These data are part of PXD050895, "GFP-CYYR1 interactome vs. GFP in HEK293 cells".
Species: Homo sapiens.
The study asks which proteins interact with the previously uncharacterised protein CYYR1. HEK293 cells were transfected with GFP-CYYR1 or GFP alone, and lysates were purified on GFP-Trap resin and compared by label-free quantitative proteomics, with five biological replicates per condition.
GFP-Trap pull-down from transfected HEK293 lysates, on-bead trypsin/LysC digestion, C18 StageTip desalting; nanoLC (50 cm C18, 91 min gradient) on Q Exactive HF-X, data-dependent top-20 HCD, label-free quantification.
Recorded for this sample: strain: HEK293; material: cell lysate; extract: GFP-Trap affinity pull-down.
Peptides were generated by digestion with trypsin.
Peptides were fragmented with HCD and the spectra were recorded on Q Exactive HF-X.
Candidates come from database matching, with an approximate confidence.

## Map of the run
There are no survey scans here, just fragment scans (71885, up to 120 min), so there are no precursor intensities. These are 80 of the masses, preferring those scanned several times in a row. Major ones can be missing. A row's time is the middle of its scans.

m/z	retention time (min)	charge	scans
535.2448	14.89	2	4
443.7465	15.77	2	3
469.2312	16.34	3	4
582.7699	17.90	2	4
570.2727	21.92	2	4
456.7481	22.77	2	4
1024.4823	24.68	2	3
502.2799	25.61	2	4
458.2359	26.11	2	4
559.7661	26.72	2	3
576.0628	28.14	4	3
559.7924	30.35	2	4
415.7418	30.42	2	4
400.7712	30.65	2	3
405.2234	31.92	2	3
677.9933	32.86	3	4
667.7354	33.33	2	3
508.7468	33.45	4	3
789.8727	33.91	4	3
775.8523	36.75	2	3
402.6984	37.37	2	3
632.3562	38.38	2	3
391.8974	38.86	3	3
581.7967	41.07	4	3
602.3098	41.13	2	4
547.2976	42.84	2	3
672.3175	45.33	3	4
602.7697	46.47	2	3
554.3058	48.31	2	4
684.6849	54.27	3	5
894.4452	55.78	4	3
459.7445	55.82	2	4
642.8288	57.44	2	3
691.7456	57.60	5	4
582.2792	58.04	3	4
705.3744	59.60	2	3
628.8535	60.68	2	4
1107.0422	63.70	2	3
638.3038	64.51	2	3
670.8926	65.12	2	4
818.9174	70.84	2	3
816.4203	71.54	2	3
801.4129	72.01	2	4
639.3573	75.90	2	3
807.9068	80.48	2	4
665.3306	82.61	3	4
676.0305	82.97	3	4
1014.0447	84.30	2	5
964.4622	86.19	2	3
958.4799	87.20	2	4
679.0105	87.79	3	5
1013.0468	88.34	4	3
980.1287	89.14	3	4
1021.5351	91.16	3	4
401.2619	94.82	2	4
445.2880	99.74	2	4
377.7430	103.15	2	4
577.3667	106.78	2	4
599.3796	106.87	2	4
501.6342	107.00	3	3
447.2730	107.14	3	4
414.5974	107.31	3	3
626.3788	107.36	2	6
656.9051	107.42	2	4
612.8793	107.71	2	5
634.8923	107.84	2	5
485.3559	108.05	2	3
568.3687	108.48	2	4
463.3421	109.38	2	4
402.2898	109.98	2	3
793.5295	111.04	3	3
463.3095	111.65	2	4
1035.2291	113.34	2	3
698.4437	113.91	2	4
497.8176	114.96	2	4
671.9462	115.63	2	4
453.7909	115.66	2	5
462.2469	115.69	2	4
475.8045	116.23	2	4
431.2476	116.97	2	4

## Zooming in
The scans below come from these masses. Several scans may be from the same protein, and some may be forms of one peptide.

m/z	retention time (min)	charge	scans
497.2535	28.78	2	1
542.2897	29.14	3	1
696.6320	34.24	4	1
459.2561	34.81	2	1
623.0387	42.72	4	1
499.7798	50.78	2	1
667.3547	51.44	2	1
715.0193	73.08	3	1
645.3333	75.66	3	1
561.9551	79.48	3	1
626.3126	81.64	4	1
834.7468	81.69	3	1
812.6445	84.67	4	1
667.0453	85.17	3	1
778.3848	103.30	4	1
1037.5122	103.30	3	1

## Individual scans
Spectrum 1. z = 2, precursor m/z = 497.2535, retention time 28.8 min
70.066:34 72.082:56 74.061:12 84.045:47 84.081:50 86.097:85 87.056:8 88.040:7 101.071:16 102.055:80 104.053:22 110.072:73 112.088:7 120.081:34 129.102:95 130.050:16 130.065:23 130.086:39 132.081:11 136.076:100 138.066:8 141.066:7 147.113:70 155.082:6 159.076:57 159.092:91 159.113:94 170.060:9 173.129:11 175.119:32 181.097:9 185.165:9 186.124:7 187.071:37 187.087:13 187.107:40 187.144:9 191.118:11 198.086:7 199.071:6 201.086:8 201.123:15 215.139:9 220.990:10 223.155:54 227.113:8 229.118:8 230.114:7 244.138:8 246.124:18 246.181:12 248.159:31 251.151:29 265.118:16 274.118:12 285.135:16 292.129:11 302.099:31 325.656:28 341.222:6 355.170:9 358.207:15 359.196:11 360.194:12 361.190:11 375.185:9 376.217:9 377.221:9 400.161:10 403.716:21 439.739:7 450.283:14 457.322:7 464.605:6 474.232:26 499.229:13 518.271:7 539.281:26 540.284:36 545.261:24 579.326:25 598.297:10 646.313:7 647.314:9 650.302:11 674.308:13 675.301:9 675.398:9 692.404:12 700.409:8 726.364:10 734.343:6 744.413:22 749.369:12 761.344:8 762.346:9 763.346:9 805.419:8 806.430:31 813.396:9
Identified fragments:
y1+ +K 147.113
y3+ +FR 450.283
y4+ +E 579.326
y5+ +I 692.404
y7++ +AD 439.739
b2+ +DA 187.071
b3+ +D 302.099
y1-H2O+ 129.102
y1-NH3+ 130.086
a1+ 88.040
a2+ 159.076
immonium E-H2O 84.045
immonium K-NH3 84.081
immonium L/I 86.097
immonium E 102.055
immonium R-NH3 112.088
immonium F 120.081
Best hit: DADIEFRK
Estimated probability: 0.99
Protein: Poly(ADP-ribose) glycohydrolase (PARG, Q86W56)
Likely co-fragmented peptide: SRTEAESWYQTK (3+), giving y2+ 248.159, y3+ 376.217, b4+ 474.232, y4+ 539.281, b6+ 674.308, b7+ 761.344

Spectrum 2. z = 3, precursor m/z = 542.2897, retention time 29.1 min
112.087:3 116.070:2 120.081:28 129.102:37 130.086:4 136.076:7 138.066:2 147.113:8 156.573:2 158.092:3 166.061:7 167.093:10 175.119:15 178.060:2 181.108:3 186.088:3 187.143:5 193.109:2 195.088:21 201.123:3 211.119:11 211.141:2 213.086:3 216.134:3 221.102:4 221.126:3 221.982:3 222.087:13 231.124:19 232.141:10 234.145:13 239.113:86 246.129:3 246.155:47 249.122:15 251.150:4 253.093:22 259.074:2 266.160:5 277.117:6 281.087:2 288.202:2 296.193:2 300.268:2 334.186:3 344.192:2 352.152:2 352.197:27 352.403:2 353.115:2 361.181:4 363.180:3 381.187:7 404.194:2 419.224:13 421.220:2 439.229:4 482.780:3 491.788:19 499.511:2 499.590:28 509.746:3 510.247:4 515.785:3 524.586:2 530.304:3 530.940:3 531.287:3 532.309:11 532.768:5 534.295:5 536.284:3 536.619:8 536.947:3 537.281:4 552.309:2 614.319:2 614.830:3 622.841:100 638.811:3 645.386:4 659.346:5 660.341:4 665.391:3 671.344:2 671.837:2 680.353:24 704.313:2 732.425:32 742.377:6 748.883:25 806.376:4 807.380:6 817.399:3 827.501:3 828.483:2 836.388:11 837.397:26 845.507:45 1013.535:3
Identified fragments:
y1+ +R 175.119
y2+ +G 232.141
y3+ +E 361.181
y10++ 622.841
y11++ +D 680.353
y12++ +H 748.883
y12+++ 499.590
b2+ +KH 266.160
b3+ +D 381.187
y1-NH3+ 158.092
y10-NH3++ 614.319
y11-H2O++ 671.344
y11-NH3++ 671.837
b3-H2O+ 363.180
b6-NH3++ 344.192
p-H2O+++ 536.284
p-NH3+++ 536.619
immonium R-NH3 112.087
immonium F 120.081
Best hit: KHDPLLREFQEGR
Estimated probability: 0.99
Protein: Inositol polyphosphate 5-phosphatase K (INPP5K, Q9BT40)

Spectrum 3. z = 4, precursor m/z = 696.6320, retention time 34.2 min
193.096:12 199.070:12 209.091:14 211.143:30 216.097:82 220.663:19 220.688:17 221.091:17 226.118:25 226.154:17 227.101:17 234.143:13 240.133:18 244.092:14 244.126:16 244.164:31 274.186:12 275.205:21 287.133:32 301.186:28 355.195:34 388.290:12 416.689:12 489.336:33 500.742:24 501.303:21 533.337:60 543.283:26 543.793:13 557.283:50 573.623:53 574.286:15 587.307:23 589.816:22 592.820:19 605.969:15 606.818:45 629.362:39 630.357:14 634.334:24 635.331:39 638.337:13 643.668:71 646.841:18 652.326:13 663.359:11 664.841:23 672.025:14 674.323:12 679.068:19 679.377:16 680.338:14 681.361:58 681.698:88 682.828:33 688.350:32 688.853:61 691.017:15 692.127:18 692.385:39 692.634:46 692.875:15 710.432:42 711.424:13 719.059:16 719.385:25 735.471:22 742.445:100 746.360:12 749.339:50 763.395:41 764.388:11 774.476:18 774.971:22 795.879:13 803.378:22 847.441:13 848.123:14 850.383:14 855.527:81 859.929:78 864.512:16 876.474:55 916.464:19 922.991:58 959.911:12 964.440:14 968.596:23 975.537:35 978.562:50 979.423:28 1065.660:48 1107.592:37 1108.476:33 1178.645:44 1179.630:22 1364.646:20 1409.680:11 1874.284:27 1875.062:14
Identified fragments:
y2+ +PK 244.164
y3+ +G 301.186
y5+ +SL 501.303
y6+ +Q 629.362
y7+ +L 742.445
y8+ +I 855.527
y9+ +L 968.596
y10+ +P 1065.660
y10++ 533.337
y13++ +PEK 710.432
y14++ +K 774.476
y18+++ 679.068
b7+ 749.339
b8+ +T 850.383
b9+ +E 979.423
b10+ +E 1108.476
b12+ +KK 1364.646
b12++ 682.828
b14++ +PE 795.879
b15++ +K 859.929
b15+++ 573.623
b16+++ +P 605.969
b17+++ +L 643.668
b18+++ +I 681.361
b19+++ +L 719.059
b23+++ 847.441
y2-H2O+ 226.154
b8-H2O++ 416.689
b12-NH3++ 674.323
p-H2O++++ 692.127
p-NH3++++ 692.385
KPE internal 355.195
b18+++ 13C 681.698
p-NH3++++ 13C 692.634
y14++ 13C 774.971
Best hit: TRTSSSETEEKKPEKPLILQSLGPK
Estimated probability: 0.99
Protein: CD2-associated protein (CD2AP, Q9Y5K6)
Likely co-fragmented peptide: TNAENEFVTIKK (2+), giving b2+ 216.097, y2+ 275.205, b3+ 287.133, y3+ 388.290, y4+ 489.336, y6+ 735.471, y7+ 864.512, y8+ 978.562

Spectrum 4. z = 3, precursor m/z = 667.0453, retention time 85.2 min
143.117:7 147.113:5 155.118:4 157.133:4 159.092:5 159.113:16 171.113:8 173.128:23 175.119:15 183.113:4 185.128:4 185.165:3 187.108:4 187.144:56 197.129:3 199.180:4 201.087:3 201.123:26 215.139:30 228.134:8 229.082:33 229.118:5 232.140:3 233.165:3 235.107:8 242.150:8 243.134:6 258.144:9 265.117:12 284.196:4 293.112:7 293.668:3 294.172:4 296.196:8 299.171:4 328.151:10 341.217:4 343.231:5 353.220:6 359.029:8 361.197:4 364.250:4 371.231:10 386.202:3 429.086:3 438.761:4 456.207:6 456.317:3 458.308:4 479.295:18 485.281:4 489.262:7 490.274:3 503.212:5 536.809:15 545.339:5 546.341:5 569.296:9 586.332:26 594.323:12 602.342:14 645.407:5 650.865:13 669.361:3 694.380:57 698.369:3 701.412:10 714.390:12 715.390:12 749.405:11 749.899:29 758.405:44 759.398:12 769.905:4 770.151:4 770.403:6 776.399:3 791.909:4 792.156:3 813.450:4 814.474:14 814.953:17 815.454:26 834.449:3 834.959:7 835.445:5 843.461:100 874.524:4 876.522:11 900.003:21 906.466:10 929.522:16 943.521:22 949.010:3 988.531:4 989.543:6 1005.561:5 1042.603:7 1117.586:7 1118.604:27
Identified fragments:
y1+ +R 175.119
y2+ +G 232.140
y4+ +LL 458.308
y6++ +LR 364.250
y8++ +TE 479.295
y9++ +D 536.809
y10++ +D 594.323
y11++ +L 650.865
y12++ +S 694.380
y13++ +Q 758.405
y14++ +L 814.953
y15++ +G 843.461
y16++ +I 900.003
y17++ +S 943.521
b2+ +LS 201.123
b4+ +IG 371.231
y13-H2O++ 749.405
y13-NH3++ 749.899
y15-H2O++ 834.449
b2-H2O+ 183.113
b3-H2O+ 296.196
b4-H2O+ 353.220
a2+ 173.128
a4+ 343.231
IG-CO internal 143.117
IG internal 171.113
EL-CO internal 215.139
LD internal 229.118
LQ internal 242.150
EL internal 243.134
SIG internal 258.144
IGL internal 284.196
GLQ internal 299.171
GLQS internal 386.202
y14++ 13C 815.454
Best hit: LSIGLQSLDDTELRLLGR
Estimated probability: 0.99
Protein: Radical S-adenosyl methionine domain-containing protein 1, mitochondrial (RSAD1, Q9HA92)

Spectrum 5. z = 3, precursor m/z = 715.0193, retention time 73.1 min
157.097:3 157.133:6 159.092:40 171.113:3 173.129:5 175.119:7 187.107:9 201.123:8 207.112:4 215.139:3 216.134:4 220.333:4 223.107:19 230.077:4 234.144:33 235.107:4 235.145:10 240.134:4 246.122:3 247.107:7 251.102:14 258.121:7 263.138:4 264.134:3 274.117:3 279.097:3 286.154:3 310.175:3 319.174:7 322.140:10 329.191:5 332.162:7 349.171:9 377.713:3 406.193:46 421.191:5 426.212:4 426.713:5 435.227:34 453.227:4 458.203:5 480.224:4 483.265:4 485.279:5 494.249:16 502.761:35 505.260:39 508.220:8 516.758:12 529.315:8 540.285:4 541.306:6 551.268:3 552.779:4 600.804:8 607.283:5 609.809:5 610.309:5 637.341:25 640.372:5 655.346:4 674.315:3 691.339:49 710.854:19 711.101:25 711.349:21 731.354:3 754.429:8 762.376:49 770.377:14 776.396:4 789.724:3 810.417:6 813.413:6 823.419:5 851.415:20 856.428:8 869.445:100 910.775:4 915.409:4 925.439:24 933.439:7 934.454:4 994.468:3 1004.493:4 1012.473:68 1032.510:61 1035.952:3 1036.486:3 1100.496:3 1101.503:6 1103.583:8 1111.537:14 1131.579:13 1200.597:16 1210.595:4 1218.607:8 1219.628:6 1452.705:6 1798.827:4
Identified fragments:
y2+ +SK 234.144
y3+ +D 349.171
y4+ +G 406.193
y5+ +V 505.260
y6+ +W 691.339
y7+ +A 762.376
y8+ +Y 925.439
y9+ +S 1012.473
y10+ +V 1111.537
b2+ +VG 157.097
b5+ +LRD 541.306
b6+ +V 640.372
b7++ +N 377.713
b8+ +D 869.445
b8++ 435.227
b9+ +Y 1032.510
b9++ 516.758
b10+ +V 1131.579
b11+ +S 1218.607
b11++ 609.809
b13+ +YA 1452.705
y2-H2O+ 216.134
y6-NH3+ 674.315
y9-H2O+ 994.468
b8-NH3++ 426.713
b11-H2O+ 1200.597
b11-H2O++ 600.804
a10+ 1103.583
GL internal 171.113
VS internal 187.107
YA-CO internal 207.112
SY-CO internal 223.107
ND internal 230.077
YA internal 235.107
YV-CO internal 235.145
SY internal 251.102
AW internal 258.121
YV internal 263.138
DY internal 279.097
WV internal 286.154
SYA internal 322.140
WVGD internal 458.203
SYAW internal 508.220
immonium W 159.092
b11++ 13C 610.309
Best hit: VGLRDVNDYVSYAWVGDSK
Estimated probability: 0.99
Protein: Inositol polyphosphate 5-phosphatase K (INPP5K, Q9BT40)

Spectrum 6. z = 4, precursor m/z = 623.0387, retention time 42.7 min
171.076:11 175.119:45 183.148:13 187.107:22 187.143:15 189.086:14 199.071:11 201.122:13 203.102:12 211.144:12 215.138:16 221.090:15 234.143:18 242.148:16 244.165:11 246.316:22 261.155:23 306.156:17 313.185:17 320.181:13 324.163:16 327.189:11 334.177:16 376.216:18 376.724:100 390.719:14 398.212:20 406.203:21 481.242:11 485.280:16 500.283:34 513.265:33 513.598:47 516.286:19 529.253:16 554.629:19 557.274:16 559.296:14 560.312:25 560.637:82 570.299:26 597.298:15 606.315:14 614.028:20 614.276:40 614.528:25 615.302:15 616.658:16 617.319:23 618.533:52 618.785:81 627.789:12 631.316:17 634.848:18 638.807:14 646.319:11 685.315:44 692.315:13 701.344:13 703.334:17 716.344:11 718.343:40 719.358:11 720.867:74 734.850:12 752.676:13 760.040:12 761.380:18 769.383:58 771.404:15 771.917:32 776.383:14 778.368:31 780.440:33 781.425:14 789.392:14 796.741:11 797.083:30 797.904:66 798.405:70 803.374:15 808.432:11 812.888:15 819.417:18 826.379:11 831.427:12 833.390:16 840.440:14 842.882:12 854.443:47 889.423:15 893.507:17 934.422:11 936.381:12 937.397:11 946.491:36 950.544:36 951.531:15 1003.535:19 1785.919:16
Identified fragments:
y1+ +R 175.119
y4+ +NNI 516.286
y5+ +D 631.316
y6+ +S 718.343
y8+ +SE 934.422
b2+ +TT 203.102
b11++ 685.315
b12++ +V 734.850
b13++ +S 778.368
b14-H2O++ 812.888
p-H2O++++ 618.533
p-NH3++++ 618.785
Best hit: TTQWHRPSLM(+15.99)DVSSESDNNIR
Estimated probability: 0.90
Protein: E3 ubiquitin-protein ligase NEDD4-like (NEDD4L, Q96PU5)

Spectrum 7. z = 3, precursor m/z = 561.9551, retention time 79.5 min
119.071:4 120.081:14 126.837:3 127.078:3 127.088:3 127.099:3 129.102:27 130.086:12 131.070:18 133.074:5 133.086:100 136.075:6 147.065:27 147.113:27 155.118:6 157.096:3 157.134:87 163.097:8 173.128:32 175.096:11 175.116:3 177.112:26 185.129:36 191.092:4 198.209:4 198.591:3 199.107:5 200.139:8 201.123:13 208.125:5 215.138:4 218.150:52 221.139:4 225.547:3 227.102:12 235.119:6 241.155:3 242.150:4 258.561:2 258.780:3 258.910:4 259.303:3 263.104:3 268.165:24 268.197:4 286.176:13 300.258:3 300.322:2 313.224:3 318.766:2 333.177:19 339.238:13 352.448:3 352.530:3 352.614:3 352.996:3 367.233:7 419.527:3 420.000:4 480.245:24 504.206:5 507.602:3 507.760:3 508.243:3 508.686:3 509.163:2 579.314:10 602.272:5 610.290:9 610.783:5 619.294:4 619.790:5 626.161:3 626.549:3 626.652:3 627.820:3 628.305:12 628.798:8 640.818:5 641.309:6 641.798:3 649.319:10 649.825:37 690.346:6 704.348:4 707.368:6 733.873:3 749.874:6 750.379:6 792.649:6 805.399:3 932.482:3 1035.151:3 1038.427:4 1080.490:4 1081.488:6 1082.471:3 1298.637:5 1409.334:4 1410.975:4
Identified fragments: nothing assigned
Best hit: unidentified

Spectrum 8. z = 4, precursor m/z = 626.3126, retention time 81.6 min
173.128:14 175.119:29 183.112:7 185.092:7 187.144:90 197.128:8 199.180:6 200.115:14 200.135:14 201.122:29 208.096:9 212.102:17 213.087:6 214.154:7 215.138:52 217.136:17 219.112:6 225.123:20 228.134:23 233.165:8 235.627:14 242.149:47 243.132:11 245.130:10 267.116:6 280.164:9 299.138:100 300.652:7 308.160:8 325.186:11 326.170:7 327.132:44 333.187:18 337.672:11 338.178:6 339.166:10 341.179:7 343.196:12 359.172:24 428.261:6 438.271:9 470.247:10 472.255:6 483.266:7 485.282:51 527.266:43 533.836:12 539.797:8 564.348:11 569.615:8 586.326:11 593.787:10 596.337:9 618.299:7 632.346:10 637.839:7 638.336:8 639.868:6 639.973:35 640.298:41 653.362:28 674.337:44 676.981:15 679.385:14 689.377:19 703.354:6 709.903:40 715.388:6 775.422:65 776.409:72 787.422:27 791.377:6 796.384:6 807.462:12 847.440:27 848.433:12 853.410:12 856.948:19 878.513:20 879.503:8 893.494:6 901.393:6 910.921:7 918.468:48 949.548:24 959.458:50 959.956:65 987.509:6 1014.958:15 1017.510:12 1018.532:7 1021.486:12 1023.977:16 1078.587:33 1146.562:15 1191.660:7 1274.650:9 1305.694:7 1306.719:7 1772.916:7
Identified fragments:
y1+ +R 175.119
y3+ +GT 333.187
y4+ +H 470.247
y4++ 235.627
y5+ +G 527.266
y6+ +F 674.337
y6++ 337.672
y7+ +L 787.422
y8+ +M 918.468
y10+ +EV 1146.562
y11+ +K 1274.650
y11++ 637.839
y12++ +M 703.354
y13++ +W 796.384
y14++ +N 853.410
y15++ +D 910.921
y16++ +P 959.458
y16+++ 639.973
y17++ +E 1023.977
b2+ +IQ 242.149
b3+ +T 343.196
y17-H2O++ 1014.958
b2-NH3+ 225.123
b3-H2O+ 325.186
b3-NH3+ 326.170
b4-H2O+ 438.271
a2+ 214.154
y11++ 13C 638.336
y16++ 13C 959.956
Best hit: IQTLEPDNWMKEVMLFGHGTR
Estimated probability: 0.99
Protein: Radical S-adenosyl methionine domain-containing protein 1, mitochondrial (RSAD1, Q9HA92)

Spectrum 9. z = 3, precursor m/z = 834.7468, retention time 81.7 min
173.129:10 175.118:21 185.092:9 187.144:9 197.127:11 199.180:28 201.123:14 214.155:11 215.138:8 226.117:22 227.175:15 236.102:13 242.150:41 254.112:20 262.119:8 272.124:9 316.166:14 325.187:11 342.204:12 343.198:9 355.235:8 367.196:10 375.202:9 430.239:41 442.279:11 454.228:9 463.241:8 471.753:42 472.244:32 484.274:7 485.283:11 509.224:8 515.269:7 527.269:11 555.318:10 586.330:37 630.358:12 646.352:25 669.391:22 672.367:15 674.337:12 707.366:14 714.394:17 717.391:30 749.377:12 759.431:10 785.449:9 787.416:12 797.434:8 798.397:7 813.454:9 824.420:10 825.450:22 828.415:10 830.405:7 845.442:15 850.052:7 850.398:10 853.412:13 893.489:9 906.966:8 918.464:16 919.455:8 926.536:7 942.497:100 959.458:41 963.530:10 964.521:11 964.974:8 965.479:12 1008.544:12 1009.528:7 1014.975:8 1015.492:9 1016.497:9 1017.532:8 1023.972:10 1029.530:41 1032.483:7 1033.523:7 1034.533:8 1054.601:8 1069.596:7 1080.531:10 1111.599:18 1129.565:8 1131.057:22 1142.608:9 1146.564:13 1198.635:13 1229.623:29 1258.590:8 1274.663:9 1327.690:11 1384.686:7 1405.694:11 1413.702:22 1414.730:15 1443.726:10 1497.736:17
Same neutral mass as scan 8, at another charge and at about the same time. Recurring here: that scan's y6+, y7+, y8+, y10+, y11+, y14++, y16++ and y17++.
Identified fragments:
y1+ +R 175.118
y5+ 527.269
y6+ +F 674.337
y7+ +L 787.416
y8+ +M 918.464
y9+ +V 1017.532
y10+ +E 1146.564
y11+ +K 1274.663
y12+ +M 1405.694
y14++ +NW 853.412
y16++ +PD 959.458
y17++ +E 1023.972
y18++ +L 1080.531
y19++ +T 1131.057
b2+ +IQ 242.150
b3+ +T 343.198
y3-NH3+ 316.166
y10-NH3+ 1129.565
y17-H2O++ 1014.975
b3-H2O+ 325.187
a2+ 214.155
Best hit: IQTLEPDNWMKEVMLFGHGTR
Estimated probability: 0.99
Protein: Radical S-adenosyl methionine domain-containing protein 1, mitochondrial (RSAD1, Q9HA92)

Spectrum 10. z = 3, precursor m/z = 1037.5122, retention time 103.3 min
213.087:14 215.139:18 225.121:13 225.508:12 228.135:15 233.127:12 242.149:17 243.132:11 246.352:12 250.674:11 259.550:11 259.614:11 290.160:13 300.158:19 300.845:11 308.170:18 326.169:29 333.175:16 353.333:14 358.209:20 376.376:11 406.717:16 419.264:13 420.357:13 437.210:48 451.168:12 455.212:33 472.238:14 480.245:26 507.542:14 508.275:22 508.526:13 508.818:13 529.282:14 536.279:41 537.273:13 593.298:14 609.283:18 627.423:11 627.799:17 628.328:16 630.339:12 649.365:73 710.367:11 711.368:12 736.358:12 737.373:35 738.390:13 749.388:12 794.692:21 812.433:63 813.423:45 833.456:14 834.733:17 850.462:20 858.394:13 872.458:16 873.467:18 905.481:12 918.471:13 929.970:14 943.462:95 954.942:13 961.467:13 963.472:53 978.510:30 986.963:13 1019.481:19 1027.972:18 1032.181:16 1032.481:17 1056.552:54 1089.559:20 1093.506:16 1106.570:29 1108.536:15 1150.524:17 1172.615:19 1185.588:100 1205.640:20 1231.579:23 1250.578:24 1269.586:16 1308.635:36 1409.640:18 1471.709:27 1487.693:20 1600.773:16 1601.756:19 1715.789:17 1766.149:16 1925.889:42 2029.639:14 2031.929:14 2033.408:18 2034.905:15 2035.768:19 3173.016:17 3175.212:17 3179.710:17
Identified fragments:
y3+ +EGK 333.175
y4+ +F 480.245
y5+ +E 609.283
y6+ +K 737.373
y7+ +L 850.462
y8+ +Q 978.510
y9+ +Q 1106.570
y10+ +V 1205.640
y11+ +C 1308.635
y12+ +Y 1471.709
y12++ 736.358
y13+ +E 1600.773
y14+ +D 1715.789
y14++ 858.394
y16+ +PI 1925.889
y16++ 963.472
y17++ +E 1027.972
y20++ +YMI 1231.579
b3+ +HGL 308.170
b4+ +E 437.210
b5+ +V 536.279
b6+ +I 649.365
b7+ +Y 812.433
b7++ 406.717
b8+ +M 943.462
b8++ 472.238
b9+ +I 1056.552
b10+ +E 1185.588
b10++ 593.298
y9-NH3+ 1089.559
y16-NH3++ 954.942
y17-NH3++ 1019.481
b3-H2O+ 290.160
LE-CO internal 215.139
LE-H2O internal 225.121
VQ internal 228.135
QL internal 242.149
LE internal 243.132
PID internal 326.169
EPID internal 455.212
Best hit: HGLEVIYMIEPIDEYCVQQLKEFEGK
Estimated probability: 0.99
Protein: Heat shock protein HSP 90-alpha (HSP90AA1, P07900)

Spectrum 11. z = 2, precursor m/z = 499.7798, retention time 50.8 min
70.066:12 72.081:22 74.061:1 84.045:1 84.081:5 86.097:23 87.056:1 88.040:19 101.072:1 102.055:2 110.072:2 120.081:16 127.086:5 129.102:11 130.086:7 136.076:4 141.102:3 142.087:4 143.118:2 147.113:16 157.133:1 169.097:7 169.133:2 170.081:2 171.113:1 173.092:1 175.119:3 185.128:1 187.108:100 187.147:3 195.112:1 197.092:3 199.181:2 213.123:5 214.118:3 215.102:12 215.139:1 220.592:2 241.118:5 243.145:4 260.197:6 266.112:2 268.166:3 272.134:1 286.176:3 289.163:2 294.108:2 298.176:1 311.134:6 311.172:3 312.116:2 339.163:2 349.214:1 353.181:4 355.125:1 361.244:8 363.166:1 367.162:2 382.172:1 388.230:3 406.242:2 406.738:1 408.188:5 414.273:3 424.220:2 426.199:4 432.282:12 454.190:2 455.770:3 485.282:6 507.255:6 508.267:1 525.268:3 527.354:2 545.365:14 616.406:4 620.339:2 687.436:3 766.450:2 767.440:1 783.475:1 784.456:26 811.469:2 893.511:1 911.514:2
Identified fragments:
y1+ +K 147.113
y2+ +L 260.197
y8+ 911.514
b3+ +SLP 298.176
y1-H2O+ 129.102
y1-NH3+ 130.086
y8-H2O+ 893.511
immonium P 70.066
immonium T 74.061
immonium Q-NH3 84.045
immonium K-NH3 84.081
immonium L/I 86.097
immonium D 88.040
immonium Q 101.072
Best hit: SLPTDPQLK
Estimated probability: 0.35
Not ruled out: IFYVDTLK (0.05)
More than one peptide fits the precursor and some of the fragments.
Protein: GRAM domain-containing protein 4 (GRAMD4, Q6IC98), if the peptide is right

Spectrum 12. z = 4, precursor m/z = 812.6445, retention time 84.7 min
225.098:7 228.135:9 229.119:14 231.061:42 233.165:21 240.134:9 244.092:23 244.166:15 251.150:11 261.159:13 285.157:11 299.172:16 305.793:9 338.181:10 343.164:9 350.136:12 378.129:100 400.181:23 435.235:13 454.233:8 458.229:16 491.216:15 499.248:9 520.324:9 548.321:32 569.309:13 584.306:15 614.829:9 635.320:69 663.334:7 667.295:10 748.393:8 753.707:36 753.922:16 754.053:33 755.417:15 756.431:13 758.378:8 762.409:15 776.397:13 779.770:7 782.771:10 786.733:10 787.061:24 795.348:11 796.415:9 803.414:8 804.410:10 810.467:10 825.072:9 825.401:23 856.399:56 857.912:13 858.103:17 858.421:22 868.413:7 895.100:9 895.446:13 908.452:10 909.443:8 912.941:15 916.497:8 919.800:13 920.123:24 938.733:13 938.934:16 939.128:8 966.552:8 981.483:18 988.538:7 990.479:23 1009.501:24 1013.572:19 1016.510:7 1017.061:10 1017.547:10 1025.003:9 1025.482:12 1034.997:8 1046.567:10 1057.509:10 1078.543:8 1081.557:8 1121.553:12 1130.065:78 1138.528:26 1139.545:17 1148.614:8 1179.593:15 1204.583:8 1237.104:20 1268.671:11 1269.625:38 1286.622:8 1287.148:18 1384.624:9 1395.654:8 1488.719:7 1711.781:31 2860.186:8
Identified fragments:
y10+ 1269.625
y10++ 635.320
y14+ 1711.781
y14++ 856.399
y15++ +L 912.941
y16++ +H 981.483
y17++ +S 1025.003
y19++ +PL 1130.065
y19+++ 753.707
y20++ +V 1179.593
y20+++ 786.733
y21++ +D 1237.104
y21+++ 825.072
y22+++ +V 858.103
y24+++ +GQ 919.800
b2+ +DD 231.061
b3+ +F 378.129
b4+ +L 491.216
b12+ 1286.622
y19-NH3++ 1121.553
a3+ 350.136
GQV internal 285.157
LGQ internal 299.172
LSH internal 338.181
GQVD internal 400.181
PLSH internal 435.235
PLSHL internal 548.321
y20+++ 13C 787.061
y21+++ 13C 825.401
Best hit: DDFLGQVDVPLSHLPTEDPTMERPYTFK
Estimated probability: 0.90
Protein: E3 ubiquitin-protein ligase NEDD4-like (NEDD4L, Q96PU5)

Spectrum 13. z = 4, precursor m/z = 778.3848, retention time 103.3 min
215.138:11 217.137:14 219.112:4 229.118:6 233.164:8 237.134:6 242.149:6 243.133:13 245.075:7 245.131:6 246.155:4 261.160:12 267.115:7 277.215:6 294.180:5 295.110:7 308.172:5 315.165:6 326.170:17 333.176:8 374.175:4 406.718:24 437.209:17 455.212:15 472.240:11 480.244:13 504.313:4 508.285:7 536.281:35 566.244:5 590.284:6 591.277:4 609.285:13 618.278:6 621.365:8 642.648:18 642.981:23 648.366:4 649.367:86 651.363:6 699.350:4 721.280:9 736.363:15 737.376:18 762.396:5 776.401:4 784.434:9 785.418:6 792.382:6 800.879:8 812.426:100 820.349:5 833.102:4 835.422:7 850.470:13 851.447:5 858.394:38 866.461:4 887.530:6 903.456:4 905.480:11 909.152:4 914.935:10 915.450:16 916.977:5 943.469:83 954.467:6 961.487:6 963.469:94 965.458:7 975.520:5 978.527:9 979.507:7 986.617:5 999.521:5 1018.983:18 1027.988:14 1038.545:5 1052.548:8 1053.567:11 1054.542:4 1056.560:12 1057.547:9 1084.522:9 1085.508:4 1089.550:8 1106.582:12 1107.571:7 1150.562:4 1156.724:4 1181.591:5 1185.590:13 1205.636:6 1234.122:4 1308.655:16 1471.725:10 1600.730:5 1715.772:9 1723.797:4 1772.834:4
The same neutral mass as scan 10, at another charge and at about the same time. Recurring here: that scan's y10+, y11+, y12+, y12++, y14+, y14++, y16++ and y17++.
Identified fragments:
y3+ +EGK 333.176
y4+ +F 480.244
y5+ +E 609.285
y6+ +K 737.376
y7+ +L 850.470
y8+ +Q 978.527
y9+ +Q 1106.582
y10+ +V 1205.636
y11+ +C 1308.655
y12+ +Y 1471.725
y12++ 736.363
y13++ +E 800.879
y14+ +D 1715.772
y14++ 858.394
y15++ +I 914.935
y16++ +P 963.469
y16+++ 642.648
y17++ +E 1027.988
y18++ +I 1084.522
b3+ +HGL 308.172
b4+ +E 437.209
b4++ 219.112
b5+ +V 536.281
b6+ +I 649.367
b7+ +Y 812.426
b7++ 406.718
b8+ +M 943.469
b8++ 472.240
b9+ +I 1056.560
b10+ +E 1185.590
y3-H2O+ 315.165
y5-H2O+ 591.277
y8-NH3+ 961.487
y9-NH3+ 1089.550
y13-NH3++ 792.382
y16-H2O++ 954.467
y17-H2O++ 1018.983
b9-H2O+ 1038.545
a5+ 508.285
a6+ 621.365
a7+ 784.434
LE-CO internal 215.138
MI-CO internal 217.137
EV internal 229.118
QL internal 242.149
LE internal 243.133
DE internal 245.075
MI internal 245.131
YM-CO internal 267.115
YM internal 295.110
PID internal 326.170
MIE internal 374.175
EPID internal 455.212
PIDEY internal 618.278
PIDEYC internal 721.280
y16+++ 13C 642.981
Best hit: HGLEVIYMIEPIDEYCVQQLKEFEGK
Estimated probability: 0.99
Protein: Heat shock protein HSP 90-alpha (HSP90AA1, P07900)

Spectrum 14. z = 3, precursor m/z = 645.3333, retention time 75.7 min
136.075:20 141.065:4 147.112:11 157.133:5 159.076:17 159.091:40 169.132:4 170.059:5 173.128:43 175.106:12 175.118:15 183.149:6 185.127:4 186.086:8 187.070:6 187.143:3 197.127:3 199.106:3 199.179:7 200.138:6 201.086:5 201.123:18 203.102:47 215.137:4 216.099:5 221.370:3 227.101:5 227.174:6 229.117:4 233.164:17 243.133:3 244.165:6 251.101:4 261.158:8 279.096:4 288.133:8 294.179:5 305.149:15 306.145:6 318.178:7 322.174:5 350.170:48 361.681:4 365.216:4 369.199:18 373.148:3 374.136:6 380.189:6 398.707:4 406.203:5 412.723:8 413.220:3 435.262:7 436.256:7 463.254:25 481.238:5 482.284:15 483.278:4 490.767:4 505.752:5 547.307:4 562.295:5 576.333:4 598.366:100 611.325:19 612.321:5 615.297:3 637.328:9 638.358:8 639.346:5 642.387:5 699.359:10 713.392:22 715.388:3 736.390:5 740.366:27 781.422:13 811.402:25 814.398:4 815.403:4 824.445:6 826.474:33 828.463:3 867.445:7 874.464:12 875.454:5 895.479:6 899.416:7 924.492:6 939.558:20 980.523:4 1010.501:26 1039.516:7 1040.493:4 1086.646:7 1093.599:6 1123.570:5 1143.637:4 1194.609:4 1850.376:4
Identified fragments:
y1+ +R 175.118
y3+ +GH 369.199
y4+ +L 482.284
y5+ +E 611.325
y6+ +E 740.366
y7+ +A 811.402
y7++ 406.203
y8+ +L 924.492
y9+ +D 1039.516
y14++ 781.422
y15++ +W 874.464
b2+ +DA 187.070
b3+ +W 373.148
b6+ +GRL 699.359
b7++ +P 398.707
b8+ +V 895.479
b9+ +D 1010.501
b9++ 505.752
b10+ +L 1123.570
b10++ 562.295
b11+ +A 1194.609
y6-H2O++ 361.681
a2+ 159.076
immonium W 159.091
Best hit: DAWGRLPVDLAEELGHR
Estimated probability: 0.99
Protein: Cyclin-dependent kinase inhibitor 2A (CDKN2A, P42771)

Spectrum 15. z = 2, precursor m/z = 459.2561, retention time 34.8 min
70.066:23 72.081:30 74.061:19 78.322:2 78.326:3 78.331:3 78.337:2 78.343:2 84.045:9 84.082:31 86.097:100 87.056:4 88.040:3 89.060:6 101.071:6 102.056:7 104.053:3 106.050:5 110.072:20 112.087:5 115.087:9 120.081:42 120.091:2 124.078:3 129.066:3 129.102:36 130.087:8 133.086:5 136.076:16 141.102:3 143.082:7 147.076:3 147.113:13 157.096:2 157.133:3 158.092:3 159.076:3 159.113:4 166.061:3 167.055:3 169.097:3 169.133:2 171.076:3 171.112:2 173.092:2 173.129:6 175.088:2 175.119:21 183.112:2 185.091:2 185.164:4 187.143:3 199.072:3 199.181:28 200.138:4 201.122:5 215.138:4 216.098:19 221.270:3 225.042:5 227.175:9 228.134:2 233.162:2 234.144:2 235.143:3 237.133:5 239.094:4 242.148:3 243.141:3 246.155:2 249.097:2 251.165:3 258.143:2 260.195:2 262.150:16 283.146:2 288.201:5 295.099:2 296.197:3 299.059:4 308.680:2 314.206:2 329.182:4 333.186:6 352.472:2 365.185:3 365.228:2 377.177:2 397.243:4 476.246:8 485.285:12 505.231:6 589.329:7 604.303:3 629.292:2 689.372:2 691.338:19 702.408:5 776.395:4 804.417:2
Identified fragments:
y1+ +R 175.119
y2+ +S 262.150
y3+ +D 377.177
y4+ +V 476.246
y5+ +I 589.329
y6+ +L 702.408
b2+ +TN 216.098
b3+ +L 329.182
y1-NH3+ 158.092
b2-NH3+ 199.072
a1+ 74.061
immonium V 72.081
immonium L/I 86.097
immonium N 87.056
immonium D 88.040
immonium R-NH3 112.087
Best hit: TNLIVDSR
Estimated probability: 0.99
Protein: TRAF-interacting protein with FHA domain-containing protein A (TIFA, Q96CG3)

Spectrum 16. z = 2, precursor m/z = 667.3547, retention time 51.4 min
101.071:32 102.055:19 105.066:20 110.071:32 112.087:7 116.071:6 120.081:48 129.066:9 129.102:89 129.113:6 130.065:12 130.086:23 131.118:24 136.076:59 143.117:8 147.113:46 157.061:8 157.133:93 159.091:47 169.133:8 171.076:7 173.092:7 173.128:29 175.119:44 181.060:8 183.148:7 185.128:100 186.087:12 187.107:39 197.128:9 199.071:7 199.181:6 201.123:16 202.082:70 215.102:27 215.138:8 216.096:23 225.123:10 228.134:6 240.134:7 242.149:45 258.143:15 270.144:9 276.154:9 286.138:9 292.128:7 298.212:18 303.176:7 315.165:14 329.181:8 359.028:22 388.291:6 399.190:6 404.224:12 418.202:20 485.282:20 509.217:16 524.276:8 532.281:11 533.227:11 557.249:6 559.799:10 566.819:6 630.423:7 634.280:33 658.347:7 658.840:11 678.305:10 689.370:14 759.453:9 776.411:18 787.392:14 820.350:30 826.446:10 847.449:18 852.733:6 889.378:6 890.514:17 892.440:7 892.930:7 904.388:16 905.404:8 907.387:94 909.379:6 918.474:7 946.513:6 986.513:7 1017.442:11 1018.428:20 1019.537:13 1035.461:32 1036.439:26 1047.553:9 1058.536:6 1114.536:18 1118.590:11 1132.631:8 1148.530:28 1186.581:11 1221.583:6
Identified fragments:
y1+ +K 147.113
y3+ +KL 388.291
y5+ +IE 630.423
y6+ +E 759.453
y7+ +M 890.514
y8+ +E 1019.537
y9+ +L 1132.631
y9++ 566.819
b2+ +SN 202.082
b3+ +L 315.165
y1-H2O+ 129.102
y1-NH3+ 130.086
b5-H2O+ 557.249
p-H2O++ 658.347
p-NH3++ 658.840
immonium E 102.055
Best hit: SNLEMEIEKLK
Estimated probability: 0.90
Protein: CD2-associated protein (CD2AP, Q9Y5K6)

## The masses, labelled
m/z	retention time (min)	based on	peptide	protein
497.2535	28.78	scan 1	DADIEFRK	PARG
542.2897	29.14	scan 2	KHDPLLREFQEGR	INPP5K
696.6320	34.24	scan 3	TRTSSSETEEKKPEKPLILQSLGPK	CD2AP
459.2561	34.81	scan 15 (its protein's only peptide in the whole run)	TNLIVDSR	TIFA (rests on one peptide)
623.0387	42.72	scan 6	TTQWHRPSLM(+15.99)DVSSESDNNIR	NEDD4L
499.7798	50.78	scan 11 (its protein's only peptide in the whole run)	SLPTDPQLK (only a guess)	GRAMD4, if the peptide is right (rests on one peptide)
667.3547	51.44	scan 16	SNLEMEIEKLK	CD2AP
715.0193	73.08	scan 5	VGLRDVNDYVSYAWVGDSK	INPP5K
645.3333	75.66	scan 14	DAWGRLPVDLAEELGHR	CDKN2A
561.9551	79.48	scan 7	unknown	-
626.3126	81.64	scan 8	IQTLEPDNWMKEVMLFGHGTR	RSAD1
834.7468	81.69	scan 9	IQTLEPDNWMKEVMLFGHGTR	RSAD1
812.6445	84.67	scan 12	DDFLGQVDVPLSHLPTEDPTMERPYTFK	NEDD4L
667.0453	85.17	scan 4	LSIGLQSLDDTELRLLGR	RSAD1
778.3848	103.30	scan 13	HGLEVIYMIEPIDEYCVQQLKEFEGK	HSP90AA1
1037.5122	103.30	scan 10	HGLEVIYMIEPIDEYCVQQLKEFEGK	HSP90AA1

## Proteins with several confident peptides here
- Scans 2 and 5: 2 peptides of Inositol polyphosphate 5-phosphatase K (INPP5K, Q9BT40). These scans cover residues 228-240 and 368-386 of its 448 residues.
- Scans 3 and 16: 2 peptides of CD2-associated protein (CD2AP, Q9Y5K6). These scans cover residues 229-253 and 623-633 of its 639 residues.
- Scans 4, 8 and 9: 2 peptides of Radical S-adenosyl methionine domain-containing protein 1, mitochondrial (RSAD1, Q9HA92). These scans cover residues 153-170 and 321-341 of its 442 residues.
- Scans 6 and 12: 2 peptides of E3 ubiquitin-protein ligase NEDD4-like (NEDD4L, Q96PU5). These scans cover residues 102-129 and 218-238 of its 975 residues.